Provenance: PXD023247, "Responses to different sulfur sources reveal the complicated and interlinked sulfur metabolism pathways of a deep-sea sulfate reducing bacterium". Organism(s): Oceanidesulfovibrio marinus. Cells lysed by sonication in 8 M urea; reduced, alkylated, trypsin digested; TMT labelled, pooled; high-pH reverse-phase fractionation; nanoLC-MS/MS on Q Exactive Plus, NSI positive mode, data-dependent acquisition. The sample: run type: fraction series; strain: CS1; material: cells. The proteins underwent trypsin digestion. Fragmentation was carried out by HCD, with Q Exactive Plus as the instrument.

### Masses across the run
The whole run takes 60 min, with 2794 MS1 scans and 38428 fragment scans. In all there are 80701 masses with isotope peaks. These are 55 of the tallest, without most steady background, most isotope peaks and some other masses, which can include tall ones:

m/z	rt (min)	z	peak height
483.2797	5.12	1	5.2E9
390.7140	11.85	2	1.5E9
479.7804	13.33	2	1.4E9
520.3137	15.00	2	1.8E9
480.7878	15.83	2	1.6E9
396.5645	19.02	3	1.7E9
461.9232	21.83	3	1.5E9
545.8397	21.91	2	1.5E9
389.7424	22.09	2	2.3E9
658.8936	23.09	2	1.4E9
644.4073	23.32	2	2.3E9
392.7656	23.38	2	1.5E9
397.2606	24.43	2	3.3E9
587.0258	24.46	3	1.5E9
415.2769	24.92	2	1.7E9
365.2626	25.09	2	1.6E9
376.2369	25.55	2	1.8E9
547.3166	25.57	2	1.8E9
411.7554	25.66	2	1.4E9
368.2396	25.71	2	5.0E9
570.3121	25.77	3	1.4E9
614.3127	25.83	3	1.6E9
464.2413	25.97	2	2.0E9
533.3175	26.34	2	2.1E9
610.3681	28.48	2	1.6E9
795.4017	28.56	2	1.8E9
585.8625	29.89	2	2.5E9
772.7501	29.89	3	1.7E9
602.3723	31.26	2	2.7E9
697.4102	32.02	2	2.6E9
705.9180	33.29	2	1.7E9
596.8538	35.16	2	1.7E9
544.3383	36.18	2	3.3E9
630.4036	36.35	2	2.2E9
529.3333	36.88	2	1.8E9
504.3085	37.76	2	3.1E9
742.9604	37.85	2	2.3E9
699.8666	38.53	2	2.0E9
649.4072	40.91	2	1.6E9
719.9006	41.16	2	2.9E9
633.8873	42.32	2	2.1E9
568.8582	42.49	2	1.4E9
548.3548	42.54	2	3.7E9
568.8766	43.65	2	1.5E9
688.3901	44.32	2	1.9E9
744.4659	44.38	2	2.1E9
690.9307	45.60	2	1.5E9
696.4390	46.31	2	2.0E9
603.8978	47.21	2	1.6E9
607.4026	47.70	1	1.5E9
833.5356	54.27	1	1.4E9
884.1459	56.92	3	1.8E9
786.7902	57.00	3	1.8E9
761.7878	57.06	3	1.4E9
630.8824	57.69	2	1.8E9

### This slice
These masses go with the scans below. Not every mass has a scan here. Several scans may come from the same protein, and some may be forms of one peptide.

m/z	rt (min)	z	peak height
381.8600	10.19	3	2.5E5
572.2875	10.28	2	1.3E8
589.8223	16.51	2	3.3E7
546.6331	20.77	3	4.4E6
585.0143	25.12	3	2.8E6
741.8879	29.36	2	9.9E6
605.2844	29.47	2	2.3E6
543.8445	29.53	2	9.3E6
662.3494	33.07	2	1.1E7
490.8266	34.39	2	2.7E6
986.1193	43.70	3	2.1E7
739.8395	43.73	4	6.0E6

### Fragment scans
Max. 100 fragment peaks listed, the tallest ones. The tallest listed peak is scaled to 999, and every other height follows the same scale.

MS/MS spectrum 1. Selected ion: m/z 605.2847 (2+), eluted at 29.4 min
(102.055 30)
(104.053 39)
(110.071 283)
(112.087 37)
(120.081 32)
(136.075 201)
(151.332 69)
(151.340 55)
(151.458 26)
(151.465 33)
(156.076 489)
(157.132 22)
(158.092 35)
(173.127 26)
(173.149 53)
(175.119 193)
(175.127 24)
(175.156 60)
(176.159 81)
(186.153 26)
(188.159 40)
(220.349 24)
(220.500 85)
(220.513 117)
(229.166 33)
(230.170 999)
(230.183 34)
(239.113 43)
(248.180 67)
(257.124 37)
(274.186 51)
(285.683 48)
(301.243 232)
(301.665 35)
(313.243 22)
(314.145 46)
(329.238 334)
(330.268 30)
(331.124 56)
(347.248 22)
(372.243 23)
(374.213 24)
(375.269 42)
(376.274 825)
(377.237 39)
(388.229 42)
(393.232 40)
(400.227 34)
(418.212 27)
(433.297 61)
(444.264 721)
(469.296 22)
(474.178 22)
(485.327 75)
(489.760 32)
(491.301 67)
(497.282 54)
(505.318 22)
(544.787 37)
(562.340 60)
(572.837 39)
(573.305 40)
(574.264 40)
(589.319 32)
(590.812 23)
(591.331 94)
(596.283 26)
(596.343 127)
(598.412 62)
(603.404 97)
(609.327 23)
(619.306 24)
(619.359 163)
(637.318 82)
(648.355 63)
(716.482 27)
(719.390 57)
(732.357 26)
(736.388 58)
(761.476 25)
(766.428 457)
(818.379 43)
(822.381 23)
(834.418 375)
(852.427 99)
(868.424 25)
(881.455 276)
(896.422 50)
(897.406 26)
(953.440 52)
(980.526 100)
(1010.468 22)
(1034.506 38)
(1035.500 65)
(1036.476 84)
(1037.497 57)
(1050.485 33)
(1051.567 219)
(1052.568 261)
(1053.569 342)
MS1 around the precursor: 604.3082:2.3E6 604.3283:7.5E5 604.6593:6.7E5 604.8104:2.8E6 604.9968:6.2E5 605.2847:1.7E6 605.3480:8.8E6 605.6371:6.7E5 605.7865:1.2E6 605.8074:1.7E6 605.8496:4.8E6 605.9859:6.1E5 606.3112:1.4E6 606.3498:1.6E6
Sequences that fit:
  [+229.1629]-FMEVC[+57.0215]GTH - moderate, 75%
Source protein: Hydrogenase formation protein HypD (hypD, A0ABX6NJH6), if the peptide is right
Peak annotations: 230.170 is whole tag | 156.076 is y1 | 110.071 is imm. H | 1036.476 is b7-H2O | 637.318 is b3 | 736.388 is b4 | 953.440 is b6 | 896.422 is b5 | 314.145 is y3 | 239.113 is y2-H2O | 104.053 is imm. M | 377.237 is b1 | 257.124 is y2 | 120.081 is imm. F | 102.055 is imm. E | 868.424 is a5 | 619.306 is b3-H2O | 609.327 is a3 | 474.178 is y4

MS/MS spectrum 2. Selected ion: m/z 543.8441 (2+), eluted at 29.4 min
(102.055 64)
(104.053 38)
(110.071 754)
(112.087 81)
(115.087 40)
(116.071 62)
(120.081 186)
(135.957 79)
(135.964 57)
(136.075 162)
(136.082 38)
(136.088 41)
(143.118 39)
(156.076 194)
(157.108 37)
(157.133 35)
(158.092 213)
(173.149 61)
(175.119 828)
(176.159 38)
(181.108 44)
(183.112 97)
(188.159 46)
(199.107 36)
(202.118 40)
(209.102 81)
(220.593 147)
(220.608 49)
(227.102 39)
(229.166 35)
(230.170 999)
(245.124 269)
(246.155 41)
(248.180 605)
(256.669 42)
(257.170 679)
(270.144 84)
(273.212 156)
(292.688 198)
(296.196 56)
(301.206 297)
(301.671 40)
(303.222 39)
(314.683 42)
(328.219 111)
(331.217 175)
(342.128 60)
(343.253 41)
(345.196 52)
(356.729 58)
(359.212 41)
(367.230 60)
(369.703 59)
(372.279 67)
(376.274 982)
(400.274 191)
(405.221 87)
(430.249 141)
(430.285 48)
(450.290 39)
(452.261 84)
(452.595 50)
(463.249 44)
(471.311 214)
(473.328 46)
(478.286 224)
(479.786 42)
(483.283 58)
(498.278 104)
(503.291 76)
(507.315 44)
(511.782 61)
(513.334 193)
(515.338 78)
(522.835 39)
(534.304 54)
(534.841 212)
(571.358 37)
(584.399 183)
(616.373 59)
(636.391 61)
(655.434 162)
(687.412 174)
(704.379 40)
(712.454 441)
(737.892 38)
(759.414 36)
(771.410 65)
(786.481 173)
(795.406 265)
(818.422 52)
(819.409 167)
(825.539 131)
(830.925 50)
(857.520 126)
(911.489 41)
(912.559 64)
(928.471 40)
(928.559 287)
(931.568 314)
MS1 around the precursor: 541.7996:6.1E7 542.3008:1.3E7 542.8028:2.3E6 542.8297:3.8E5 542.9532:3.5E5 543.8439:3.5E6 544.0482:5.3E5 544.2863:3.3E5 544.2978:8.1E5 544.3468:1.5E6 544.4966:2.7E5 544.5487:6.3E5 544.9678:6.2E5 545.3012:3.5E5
Sequences that fit:
  [+229.1629]-AVAIAGISR - very strong, 99%
Source protein: Response regulator (DQK91_00740, A0A6P1ZPL4)
Peak annotations: 230.170 is whole tag | 175.119 is y1 | 712.454 is b6 | 301.206 is b1 | 245.124 is y2-NH3 | 471.311 is b3 | 158.092 is y1-NH3 | 534.841 is p-H2O^2 | 400.274 is b2 | 584.399 is b4 | 687.412 is y7 | 786.481 is y8 | 655.434 is b5 | 273.212 is a1 | 825.539 is b7 | 112.087 is imm. R-NH3 | 503.291 is y5 | 372.279 is a2 | 616.373 is y6 | 157.108 is y1-H2O

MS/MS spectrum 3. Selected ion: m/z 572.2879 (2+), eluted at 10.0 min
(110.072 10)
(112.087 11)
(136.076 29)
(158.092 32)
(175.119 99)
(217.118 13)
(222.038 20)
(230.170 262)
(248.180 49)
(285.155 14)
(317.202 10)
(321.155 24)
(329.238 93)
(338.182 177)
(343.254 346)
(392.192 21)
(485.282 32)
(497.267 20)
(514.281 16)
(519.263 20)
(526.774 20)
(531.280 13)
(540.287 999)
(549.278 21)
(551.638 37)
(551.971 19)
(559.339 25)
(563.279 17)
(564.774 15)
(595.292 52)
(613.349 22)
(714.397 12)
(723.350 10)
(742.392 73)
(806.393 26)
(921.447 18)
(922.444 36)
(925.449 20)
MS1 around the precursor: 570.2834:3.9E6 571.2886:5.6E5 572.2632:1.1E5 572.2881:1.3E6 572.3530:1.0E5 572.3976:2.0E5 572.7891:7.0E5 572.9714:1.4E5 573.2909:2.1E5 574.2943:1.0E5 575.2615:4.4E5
Sequences that fit:
  [+229.1629]-SGGM[+15.9949]VEYR - strong, 90%
Source protein: Cytosolic protein (E8L03_12360, A0ABX6NGC4)
Peak annotations: 540.287 is p-CH4SO^2 | 230.170 is whole tag | 338.182 is y2 | 175.119 is y1 | 742.392 is b6-CH4SO | 158.092 is y1-NH3 | 136.076 is imm. Y | 806.393 is b6 | 321.155 is y2-NH3 | 613.349 is b5-CH4SO | 563.279 is p-H2O^2 | 514.281 is b4-CH4SO | 112.087 is imm. R-NH3 | 317.202 is b1

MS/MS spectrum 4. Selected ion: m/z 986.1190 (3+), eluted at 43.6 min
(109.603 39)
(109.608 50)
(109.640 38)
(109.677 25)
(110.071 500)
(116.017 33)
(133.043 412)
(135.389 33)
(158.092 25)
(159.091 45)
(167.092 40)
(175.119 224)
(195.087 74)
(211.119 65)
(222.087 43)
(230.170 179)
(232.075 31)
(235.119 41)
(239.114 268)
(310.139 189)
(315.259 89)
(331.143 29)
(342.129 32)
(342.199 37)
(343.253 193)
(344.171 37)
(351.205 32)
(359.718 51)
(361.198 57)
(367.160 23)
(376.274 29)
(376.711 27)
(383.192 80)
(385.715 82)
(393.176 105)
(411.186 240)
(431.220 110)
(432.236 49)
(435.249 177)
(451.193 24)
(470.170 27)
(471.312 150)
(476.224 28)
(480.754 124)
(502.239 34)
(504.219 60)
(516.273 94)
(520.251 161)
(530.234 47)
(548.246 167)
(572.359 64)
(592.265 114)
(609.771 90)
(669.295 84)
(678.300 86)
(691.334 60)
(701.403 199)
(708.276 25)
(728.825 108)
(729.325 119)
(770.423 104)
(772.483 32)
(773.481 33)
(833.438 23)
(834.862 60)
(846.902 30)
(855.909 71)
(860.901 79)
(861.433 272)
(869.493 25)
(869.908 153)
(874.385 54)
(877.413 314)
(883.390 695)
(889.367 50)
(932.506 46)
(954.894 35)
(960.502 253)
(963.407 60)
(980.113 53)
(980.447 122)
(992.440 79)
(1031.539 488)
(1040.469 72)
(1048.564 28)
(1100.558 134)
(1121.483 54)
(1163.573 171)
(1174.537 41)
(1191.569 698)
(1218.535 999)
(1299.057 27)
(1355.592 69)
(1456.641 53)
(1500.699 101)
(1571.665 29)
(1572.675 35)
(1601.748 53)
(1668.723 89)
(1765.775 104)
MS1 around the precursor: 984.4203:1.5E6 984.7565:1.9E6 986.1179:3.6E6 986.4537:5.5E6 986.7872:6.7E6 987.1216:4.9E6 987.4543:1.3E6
Sequences that fit:
  [+229.1629]-IQTEC[+57.0215]VAC[+57.0215]PPDTHPEDWVC[+57.0215]AWR - very strong, 99%
Source protein: Cytosolic protein (E8L03_12360, A0ABX6NGC4)
Peak annotations: 1218.535 is y9 | 1191.569 is b8 | 883.390 is y14^2 | 110.071 is imm. H | 1031.539 is b7 | 133.043 is imm. C(cam) | 877.413 is y6 | 861.433 is b5 | 239.114 is internal TH | 960.502 is b6 | 411.186 is internal PPDT | 175.119 is y1 | 701.403 is b4 | 343.253 is b1 | 310.139 is internal PPD | 230.170 is whole tag | 1163.573 is a8 | 548.246 is internal PPDTH | 869.908 is b13^2 | 471.312 is b2 | 980.447 is p-NH3^3 | 729.325 is y11^2 isotope | 592.265 is y4 | 728.825 is y11^2 | 1765.775 is y14 | 1500.699 is b11 | 609.771 is y9^2 | 315.259 is a1 | 1668.723 is y13 | 678.300 is y10^2 | 669.295 is y10-H2O^2 | 992.440 is y7 | 860.901 is b13-H2O^2 | 1040.469 is b16^2 | 1355.592 is y10 | 211.119 is internal TH-CO | 572.359 is b3 | 834.862 is y13^2 | 963.407 is y15^2 | 691.334 is y5 | 361.198 is y2 | 1121.483 is y8 | 874.385 is y14-H2O^2 | 1456.641 is y11 | 1601.748 is b12 | 980.113 is p-H2O^3 | 432.236 is y3 | 932.506 is a6 | 159.091 is imm. W | 235.119 is internal HP | 1174.537 is b8-NH3 | 344.171 is y2-NH3 | 1572.675 is y12 isotope | 954.894 is y15-NH3^2 | 342.129 is internal PED | 232.075 is internal AC[+57.0215] | 331.143 is internal C[+57.0215]VA | 1571.665 is y12 | 470.170 is internal C[+57.0215]PPD | 158.092 is y1-NH3 | 451.193 is internal PDTH | 833.438 is a5

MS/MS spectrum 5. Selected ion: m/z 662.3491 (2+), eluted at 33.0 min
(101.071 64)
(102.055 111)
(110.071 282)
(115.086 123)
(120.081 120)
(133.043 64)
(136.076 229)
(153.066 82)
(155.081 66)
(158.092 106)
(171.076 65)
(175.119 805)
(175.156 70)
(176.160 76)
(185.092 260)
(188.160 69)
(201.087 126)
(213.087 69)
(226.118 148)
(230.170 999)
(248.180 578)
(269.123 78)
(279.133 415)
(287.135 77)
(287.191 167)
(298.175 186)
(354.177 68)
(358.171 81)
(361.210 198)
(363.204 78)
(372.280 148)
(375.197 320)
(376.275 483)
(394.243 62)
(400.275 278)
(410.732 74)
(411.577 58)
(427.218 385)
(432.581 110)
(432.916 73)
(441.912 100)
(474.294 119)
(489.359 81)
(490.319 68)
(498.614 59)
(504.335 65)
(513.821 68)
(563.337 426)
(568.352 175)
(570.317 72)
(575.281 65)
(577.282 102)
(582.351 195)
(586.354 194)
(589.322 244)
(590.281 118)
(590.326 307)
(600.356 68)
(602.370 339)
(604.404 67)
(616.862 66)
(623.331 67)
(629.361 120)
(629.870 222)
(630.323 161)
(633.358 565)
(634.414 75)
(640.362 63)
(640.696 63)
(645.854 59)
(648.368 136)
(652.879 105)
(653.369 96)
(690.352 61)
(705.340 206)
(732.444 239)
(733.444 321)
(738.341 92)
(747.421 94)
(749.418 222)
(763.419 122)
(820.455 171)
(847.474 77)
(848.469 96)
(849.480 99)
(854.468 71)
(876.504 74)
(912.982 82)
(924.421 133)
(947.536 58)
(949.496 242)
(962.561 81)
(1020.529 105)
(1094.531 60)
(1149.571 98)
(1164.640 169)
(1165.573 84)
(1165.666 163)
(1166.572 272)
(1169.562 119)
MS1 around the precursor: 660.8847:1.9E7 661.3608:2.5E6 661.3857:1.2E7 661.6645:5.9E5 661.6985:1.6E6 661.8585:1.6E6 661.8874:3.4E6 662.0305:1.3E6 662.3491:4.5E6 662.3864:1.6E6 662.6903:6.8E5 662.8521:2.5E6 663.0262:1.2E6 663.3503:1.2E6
Sequences that fit:
  [+229.1629]-GLWYAEAER - very strong, 99%
Source protein: Cytosolic protein (E8L03_12360, A0ABX6NGC4)
Peak annotations: 230.170 is whole tag | 175.119 is y1 | 375.197 is y3 | 400.275 is b2 | 949.496 is b6 | 136.076 is imm. Y | 749.418 is b4 | 586.354 is b3 | 820.455 is b5 | 287.191 is b1 | 372.280 is a2 | 924.421 is y7 | 102.055 is imm. E | 158.092 is y1-NH3 | 1020.529 is b7 | 1149.571 is b8 | 738.341 is y6 | 358.171 is y3-NH3 | 287.135 is y2-NH3 | 575.281 is y5

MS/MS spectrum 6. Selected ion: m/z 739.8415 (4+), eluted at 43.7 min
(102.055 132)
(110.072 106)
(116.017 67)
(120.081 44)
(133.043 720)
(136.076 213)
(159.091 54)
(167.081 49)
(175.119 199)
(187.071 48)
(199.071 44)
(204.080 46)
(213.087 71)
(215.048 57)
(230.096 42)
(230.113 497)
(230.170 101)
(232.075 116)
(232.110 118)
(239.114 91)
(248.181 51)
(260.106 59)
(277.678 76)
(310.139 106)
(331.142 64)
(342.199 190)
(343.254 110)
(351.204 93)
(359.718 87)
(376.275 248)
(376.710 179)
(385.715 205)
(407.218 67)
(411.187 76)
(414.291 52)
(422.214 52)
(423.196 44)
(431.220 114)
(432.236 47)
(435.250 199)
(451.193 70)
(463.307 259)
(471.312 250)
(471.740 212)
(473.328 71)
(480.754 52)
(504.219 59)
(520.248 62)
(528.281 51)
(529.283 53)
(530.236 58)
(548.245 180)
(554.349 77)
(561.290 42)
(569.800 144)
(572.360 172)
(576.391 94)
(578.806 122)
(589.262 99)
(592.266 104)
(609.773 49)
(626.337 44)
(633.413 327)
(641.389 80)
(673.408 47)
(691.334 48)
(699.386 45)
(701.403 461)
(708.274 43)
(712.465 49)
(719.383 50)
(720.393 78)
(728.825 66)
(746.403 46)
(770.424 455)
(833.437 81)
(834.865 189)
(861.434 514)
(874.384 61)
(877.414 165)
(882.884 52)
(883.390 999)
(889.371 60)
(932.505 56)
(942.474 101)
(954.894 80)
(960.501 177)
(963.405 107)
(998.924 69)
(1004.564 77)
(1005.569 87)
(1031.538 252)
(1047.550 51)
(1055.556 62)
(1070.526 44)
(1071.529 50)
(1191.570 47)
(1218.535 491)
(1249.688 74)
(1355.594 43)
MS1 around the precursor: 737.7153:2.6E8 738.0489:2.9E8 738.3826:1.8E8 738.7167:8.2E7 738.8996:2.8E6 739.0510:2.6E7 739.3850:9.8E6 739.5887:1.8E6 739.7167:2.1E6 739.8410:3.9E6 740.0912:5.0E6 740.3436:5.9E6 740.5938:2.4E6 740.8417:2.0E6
The same neutral mass as scan 4, at another charge and at about the same time. Shared peaks include scan 4's y6, y9, y9^2, y10, y11^2, y13^2, y14^2 and y15^2.
Sequences that fit:
  [+229.1629]-IQTEC[+57.0215]VAC[+57.0215]PPDTHPEDWVC[+57.0215]AWR - very strong, 99%
Source protein: Cytosolic protein (E8L03_12360, A0ABX6NGC4)
Peak annotations: 883.390 is y14^2 | 133.043 is imm. C(cam) | 861.434 is b5 | 1218.535 is y9 | 701.403 is b4 | 1031.538 is b7 | 471.312 is b2 | 175.119 is y1 | 834.865 is y13^2 | 548.245 is internal PPDTH | 960.501 is b6 | 572.360 is b3 | 877.414 is y6 | 102.055 is imm. E | 343.254 is b1 | 963.405 is y15^2 | 110.072 is imm. H | 310.139 is internal PPD | 592.266 is y4 | 230.170 is whole tag | 589.262 is y14^3 | 833.437 is a5 | 954.894 is y15-NH3^2 | 554.349 is b3-H2O | 411.187 is internal PPDT | 451.193 is internal PDTH | 998.924 is y16^2 | 728.825 is y11^2 | 331.142 is internal C[+57.0215]VA | 874.384 is y14-H2O^2 | 932.505 is a6 | 159.091 is imm. W | 609.773 is y9^2 | 691.334 is y5 | 673.408 is a4 | 432.236 is y3 | 1191.570 is b8 | 1355.594 is y10

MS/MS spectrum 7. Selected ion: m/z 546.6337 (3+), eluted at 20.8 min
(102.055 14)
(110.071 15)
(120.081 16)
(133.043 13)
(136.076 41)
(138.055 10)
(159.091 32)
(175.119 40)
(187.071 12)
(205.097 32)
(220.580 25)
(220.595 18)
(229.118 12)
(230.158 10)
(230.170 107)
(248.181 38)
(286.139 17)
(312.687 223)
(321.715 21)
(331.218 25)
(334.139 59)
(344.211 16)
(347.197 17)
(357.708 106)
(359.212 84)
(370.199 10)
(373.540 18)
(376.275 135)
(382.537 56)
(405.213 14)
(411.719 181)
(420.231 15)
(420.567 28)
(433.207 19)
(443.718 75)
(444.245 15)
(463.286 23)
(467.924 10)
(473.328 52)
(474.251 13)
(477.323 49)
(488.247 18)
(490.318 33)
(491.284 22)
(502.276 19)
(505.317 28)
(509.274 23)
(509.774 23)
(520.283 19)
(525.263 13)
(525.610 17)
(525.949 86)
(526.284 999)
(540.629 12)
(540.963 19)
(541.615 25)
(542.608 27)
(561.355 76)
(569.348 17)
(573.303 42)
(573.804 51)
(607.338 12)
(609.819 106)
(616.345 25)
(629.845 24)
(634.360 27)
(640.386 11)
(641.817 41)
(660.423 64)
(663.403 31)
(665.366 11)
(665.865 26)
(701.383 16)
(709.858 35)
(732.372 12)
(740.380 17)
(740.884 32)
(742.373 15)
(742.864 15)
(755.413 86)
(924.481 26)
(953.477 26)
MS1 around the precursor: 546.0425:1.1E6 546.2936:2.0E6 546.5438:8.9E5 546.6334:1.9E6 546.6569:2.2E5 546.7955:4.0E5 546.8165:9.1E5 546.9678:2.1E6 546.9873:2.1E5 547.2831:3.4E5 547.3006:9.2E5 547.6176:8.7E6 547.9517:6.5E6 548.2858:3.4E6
Sequences that fit:
  [+229.1629]-RVNDTC[+57.0215]WTK[+229.1629] - weak, 50%
Source protein: Cytosolic protein (E8L03_12360, A0ABX6NGC4), if the peptide is right
Peak annotations: 376.275 is y1 | 230.170 is whole tag | 357.708 is b4^2 | 477.323 is y2 | 159.091 is imm. W | 663.403 is y3 | 924.481 is y5 | 540.963 is p-H2O^3 isotope | 488.247 is b6^2 | 133.043 is imm. C(cam) | 540.629 is p-H2O^3 | 230.158 is y2-H2O^2

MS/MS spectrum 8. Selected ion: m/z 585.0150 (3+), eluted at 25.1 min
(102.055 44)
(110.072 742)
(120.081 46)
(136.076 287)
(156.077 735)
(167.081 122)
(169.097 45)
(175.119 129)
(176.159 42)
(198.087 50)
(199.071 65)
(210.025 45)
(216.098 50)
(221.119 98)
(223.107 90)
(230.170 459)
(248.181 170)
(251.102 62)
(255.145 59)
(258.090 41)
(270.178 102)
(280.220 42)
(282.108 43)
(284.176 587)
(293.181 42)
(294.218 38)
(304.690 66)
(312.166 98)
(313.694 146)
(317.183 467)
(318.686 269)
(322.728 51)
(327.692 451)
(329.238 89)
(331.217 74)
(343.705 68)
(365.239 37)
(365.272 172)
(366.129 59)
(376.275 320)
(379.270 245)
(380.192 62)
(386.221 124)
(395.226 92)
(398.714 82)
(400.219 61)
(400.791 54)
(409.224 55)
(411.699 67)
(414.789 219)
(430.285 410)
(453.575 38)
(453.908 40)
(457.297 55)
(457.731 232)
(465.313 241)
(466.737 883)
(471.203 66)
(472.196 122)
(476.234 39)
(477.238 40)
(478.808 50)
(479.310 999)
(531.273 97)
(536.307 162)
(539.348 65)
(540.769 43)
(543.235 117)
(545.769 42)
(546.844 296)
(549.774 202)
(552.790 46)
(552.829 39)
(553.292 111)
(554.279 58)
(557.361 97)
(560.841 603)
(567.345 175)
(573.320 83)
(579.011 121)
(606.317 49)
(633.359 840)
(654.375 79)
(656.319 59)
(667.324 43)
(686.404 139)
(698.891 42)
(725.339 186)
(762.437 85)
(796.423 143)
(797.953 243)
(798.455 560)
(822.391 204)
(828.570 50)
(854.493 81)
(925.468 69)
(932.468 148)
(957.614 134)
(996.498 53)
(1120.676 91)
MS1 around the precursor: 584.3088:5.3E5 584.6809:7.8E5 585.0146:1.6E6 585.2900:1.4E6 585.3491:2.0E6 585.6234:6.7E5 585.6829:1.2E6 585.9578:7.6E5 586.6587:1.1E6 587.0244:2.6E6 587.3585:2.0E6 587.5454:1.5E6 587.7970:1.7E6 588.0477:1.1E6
Sequences that fit:
  [+229.1629]-K[+229.1629]GLAEYPC[+57.0215]K[+229.1629] - very strong, 99%
Source protein: Cytosolic protein (E8L03_12360, A0ABX6NGC4)
Peak annotations: 479.310 is b5^2 | 633.359 is y3 | 560.841 is b6^2 | 317.183 is y3^2 | 230.170 is whole tag | 376.275 is y1 | 136.076 is imm. Y | 379.270 is b3^2 | 414.789 is b4^2 | 536.307 is y2 | 796.423 is y4 | 957.614 is b5 | 579.011 is p-H2O^3 | 1120.676 is b6 | 398.714 is y4^2 | 925.468 is y5 | 996.498 is y6 | 322.728 is b2^2 | 828.570 is b4 | 102.055 is imm. E | 294.218 is b1^2

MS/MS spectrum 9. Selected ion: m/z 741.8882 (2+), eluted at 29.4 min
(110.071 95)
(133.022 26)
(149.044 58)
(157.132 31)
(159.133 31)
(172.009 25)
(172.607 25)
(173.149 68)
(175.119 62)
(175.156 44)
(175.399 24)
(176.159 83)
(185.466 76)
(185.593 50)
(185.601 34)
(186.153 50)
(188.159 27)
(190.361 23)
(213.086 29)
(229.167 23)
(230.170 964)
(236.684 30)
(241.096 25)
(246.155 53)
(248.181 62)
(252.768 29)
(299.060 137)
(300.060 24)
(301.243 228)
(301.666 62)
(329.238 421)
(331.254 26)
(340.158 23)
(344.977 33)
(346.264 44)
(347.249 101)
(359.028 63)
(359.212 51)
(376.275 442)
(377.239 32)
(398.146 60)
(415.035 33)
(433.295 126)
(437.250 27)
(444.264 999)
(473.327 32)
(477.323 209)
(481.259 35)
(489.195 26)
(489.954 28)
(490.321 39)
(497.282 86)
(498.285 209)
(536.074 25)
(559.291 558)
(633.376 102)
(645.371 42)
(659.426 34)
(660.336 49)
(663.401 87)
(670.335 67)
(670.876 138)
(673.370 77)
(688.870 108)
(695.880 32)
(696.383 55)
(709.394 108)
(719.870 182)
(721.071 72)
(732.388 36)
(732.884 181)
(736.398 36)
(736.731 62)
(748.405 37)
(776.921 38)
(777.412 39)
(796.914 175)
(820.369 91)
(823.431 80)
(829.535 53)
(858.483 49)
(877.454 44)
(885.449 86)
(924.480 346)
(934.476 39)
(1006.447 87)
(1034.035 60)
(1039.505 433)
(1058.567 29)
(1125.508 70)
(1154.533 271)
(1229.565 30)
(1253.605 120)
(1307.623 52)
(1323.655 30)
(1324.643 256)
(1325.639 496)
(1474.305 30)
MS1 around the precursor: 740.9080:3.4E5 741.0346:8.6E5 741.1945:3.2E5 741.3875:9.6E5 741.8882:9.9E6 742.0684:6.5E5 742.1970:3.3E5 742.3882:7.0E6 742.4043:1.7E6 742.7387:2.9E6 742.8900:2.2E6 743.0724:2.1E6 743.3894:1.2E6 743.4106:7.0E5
Sequences that fit:
  [+229.1629]-VN[+0.9840]DTC[+57.0215]WTK[+229.1629] - very strong, 99%
Source protein: Cytosolic protein (E8L03_12360, A0ABX6NGC4)
Peak annotations: 444.264 is b2 | 230.170 is whole tag | 559.291 is b3 | 376.275 is y1 | 1039.505 is y6 | 329.238 is b1 | 924.480 is y5 | 1154.533 is y7 | 301.243 is a1 | 477.323 is y2 | 732.884 is p-H2O^2 | 820.369 is b5 | 1006.447 is b6 | 663.401 is y3 | 823.431 is y4 | 660.336 is b4

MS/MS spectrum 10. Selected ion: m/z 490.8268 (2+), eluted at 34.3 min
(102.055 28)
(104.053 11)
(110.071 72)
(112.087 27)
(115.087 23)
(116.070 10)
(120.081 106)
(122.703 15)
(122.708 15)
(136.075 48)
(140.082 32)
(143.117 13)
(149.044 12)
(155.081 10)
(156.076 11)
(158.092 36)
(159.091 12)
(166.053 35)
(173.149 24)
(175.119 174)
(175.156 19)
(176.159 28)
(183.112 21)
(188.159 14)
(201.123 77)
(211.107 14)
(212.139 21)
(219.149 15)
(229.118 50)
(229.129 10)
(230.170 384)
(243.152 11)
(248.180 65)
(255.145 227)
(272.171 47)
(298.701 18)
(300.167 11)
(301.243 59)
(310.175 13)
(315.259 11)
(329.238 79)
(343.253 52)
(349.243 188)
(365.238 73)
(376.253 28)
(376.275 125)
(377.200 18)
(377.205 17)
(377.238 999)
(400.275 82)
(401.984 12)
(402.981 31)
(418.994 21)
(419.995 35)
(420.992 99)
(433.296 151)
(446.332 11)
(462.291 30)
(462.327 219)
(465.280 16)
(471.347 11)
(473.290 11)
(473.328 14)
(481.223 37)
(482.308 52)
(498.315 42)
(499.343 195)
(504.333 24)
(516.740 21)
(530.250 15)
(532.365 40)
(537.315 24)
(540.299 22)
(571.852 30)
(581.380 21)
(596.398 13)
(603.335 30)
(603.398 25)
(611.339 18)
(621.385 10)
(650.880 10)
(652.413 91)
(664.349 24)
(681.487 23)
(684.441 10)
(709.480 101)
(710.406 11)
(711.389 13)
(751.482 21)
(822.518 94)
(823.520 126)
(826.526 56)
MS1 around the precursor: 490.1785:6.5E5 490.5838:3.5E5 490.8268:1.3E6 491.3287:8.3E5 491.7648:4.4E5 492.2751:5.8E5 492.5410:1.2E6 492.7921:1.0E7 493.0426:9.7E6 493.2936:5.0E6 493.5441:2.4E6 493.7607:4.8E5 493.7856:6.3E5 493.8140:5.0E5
Sequences that fit:
  [+229.1629]-VAVPLPR - very strong, 99%
Source protein: histidine kinase (E8L03_10700, A0ABX6NI55)
Peak annotations: 230.170 is whole tag | 255.145 is y2-NH3 | 499.343 is b3 | 175.119 is y1 | 709.480 is b5 | 652.413 is y6 | 400.275 is b2 | 329.238 is b1 | 301.243 is a1 | 482.308 is y4 | 272.171 is y2 | 158.092 is y1-NH3 | 112.087 is imm. R-NH3 | 681.487 is a5 | 581.380 is y5 | 465.280 is y4-NH3 | 596.398 is b4 | 471.347 is a3

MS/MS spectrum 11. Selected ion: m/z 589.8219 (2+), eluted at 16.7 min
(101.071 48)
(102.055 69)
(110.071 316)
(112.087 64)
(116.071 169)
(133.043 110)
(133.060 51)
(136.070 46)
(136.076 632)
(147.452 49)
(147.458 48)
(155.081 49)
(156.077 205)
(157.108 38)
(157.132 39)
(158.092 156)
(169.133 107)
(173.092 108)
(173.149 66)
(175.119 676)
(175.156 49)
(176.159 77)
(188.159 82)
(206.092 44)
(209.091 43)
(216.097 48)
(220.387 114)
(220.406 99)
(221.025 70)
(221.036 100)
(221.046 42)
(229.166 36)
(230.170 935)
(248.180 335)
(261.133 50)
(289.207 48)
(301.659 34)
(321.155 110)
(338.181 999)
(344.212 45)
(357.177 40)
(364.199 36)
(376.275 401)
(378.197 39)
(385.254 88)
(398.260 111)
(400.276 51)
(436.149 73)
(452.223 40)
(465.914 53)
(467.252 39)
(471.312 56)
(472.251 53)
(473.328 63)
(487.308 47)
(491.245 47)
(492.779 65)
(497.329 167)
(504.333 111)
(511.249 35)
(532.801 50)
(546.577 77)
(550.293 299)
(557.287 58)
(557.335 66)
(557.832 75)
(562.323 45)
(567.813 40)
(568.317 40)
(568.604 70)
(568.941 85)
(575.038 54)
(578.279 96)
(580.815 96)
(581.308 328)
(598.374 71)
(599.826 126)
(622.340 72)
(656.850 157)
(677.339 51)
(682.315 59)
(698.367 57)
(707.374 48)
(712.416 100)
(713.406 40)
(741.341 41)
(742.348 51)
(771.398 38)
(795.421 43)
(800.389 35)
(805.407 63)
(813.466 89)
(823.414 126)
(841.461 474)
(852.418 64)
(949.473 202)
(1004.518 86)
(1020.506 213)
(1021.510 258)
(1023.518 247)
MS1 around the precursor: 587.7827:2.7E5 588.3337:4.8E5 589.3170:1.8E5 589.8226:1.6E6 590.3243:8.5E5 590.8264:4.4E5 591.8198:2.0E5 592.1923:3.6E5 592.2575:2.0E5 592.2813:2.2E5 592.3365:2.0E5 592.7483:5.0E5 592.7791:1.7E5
Sequences that fit:
  [+229.1629]-PAVTNEYR - very strong, 99%
Source protein: Hydrogenase formation protein HypD (hypD, A0ABX6NJH6)
Peak annotations: 338.181 is y2 | 230.170 is whole tag | 175.119 is y1 | 136.076 is imm. Y | 841.461 is b6 | 581.308 is p-NH3^2 | 497.329 is b3 | 158.092 is y1-NH3 | 398.260 is b2 | 321.155 is y2-NH3 | 712.416 is b5 | 580.815 is p-H2O^2 | 813.466 is a6 | 1004.518 is b7 | 598.374 is b4 | 102.055 is imm. E | 112.087 is imm. R-NH3 | 852.418 is y7 | 682.315 is y5 | 157.108 is y1-H2O

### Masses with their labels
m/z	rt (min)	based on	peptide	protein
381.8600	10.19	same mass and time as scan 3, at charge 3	[+229.1629]-SGGM[+15.9949]VEYR	Cytosolic protein (A0ABX6NGC4)
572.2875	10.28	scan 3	[+229.1629]-SGGM[+15.9949]VEYR	Cytosolic protein (A0ABX6NGC4)
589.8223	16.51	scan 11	[+229.1629]-PAVTNEYR	hypD
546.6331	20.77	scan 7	[+229.1629]-RVNDTC[+57.0215]WTK[+229.1629] (uncertain)	Cytosolic protein (A0ABX6NGC4), if the peptide is right
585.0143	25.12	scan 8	[+229.1629]-K[+229.1629]GLAEYPC[+57.0215]K[+229.1629]	Cytosolic protein (A0ABX6NGC4)
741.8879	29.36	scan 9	[+229.1629]-VN[+0.9840]DTC[+57.0215]WTK[+229.1629]	Cytosolic protein (A0ABX6NGC4)
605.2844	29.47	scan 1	[+229.1629]-FMEVC[+57.0215]GTH (uncertain)	hypD, if the peptide is right
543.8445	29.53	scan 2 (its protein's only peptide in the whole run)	[+229.1629]-AVAIAGISR	Response regulator (A0A6P1ZPL4) (rests on one peptide)
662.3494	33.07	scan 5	[+229.1629]-GLWYAEAER	Cytosolic protein (A0ABX6NGC4)
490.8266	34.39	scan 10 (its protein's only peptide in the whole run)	[+229.1629]-VAVPLPR	histidine kinase (A0ABX6NI55) (rests on one peptide)
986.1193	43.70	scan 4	[+229.1629]-IQTEC[+57.0215]VAC[+57.0215]PPDTHPEDWVC[+57.0215]AWR	Cytosolic protein (A0ABX6NGC4)
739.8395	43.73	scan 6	[+229.1629]-IQTEC[+57.0215]VAC[+57.0215]PPDTHPEDWVC[+57.0215]AWR	Cytosolic protein (A0ABX6NGC4)

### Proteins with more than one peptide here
- Scans 3, 4, 5, 6, 8 and 9: 5 peptides of Cytosolic protein (E8L03_12360, A0ABX6NGC4). These scans cover residues 26-34, 119-126, 191-207 and 217-238 of its 242 residues. Scan 7 may belong here too.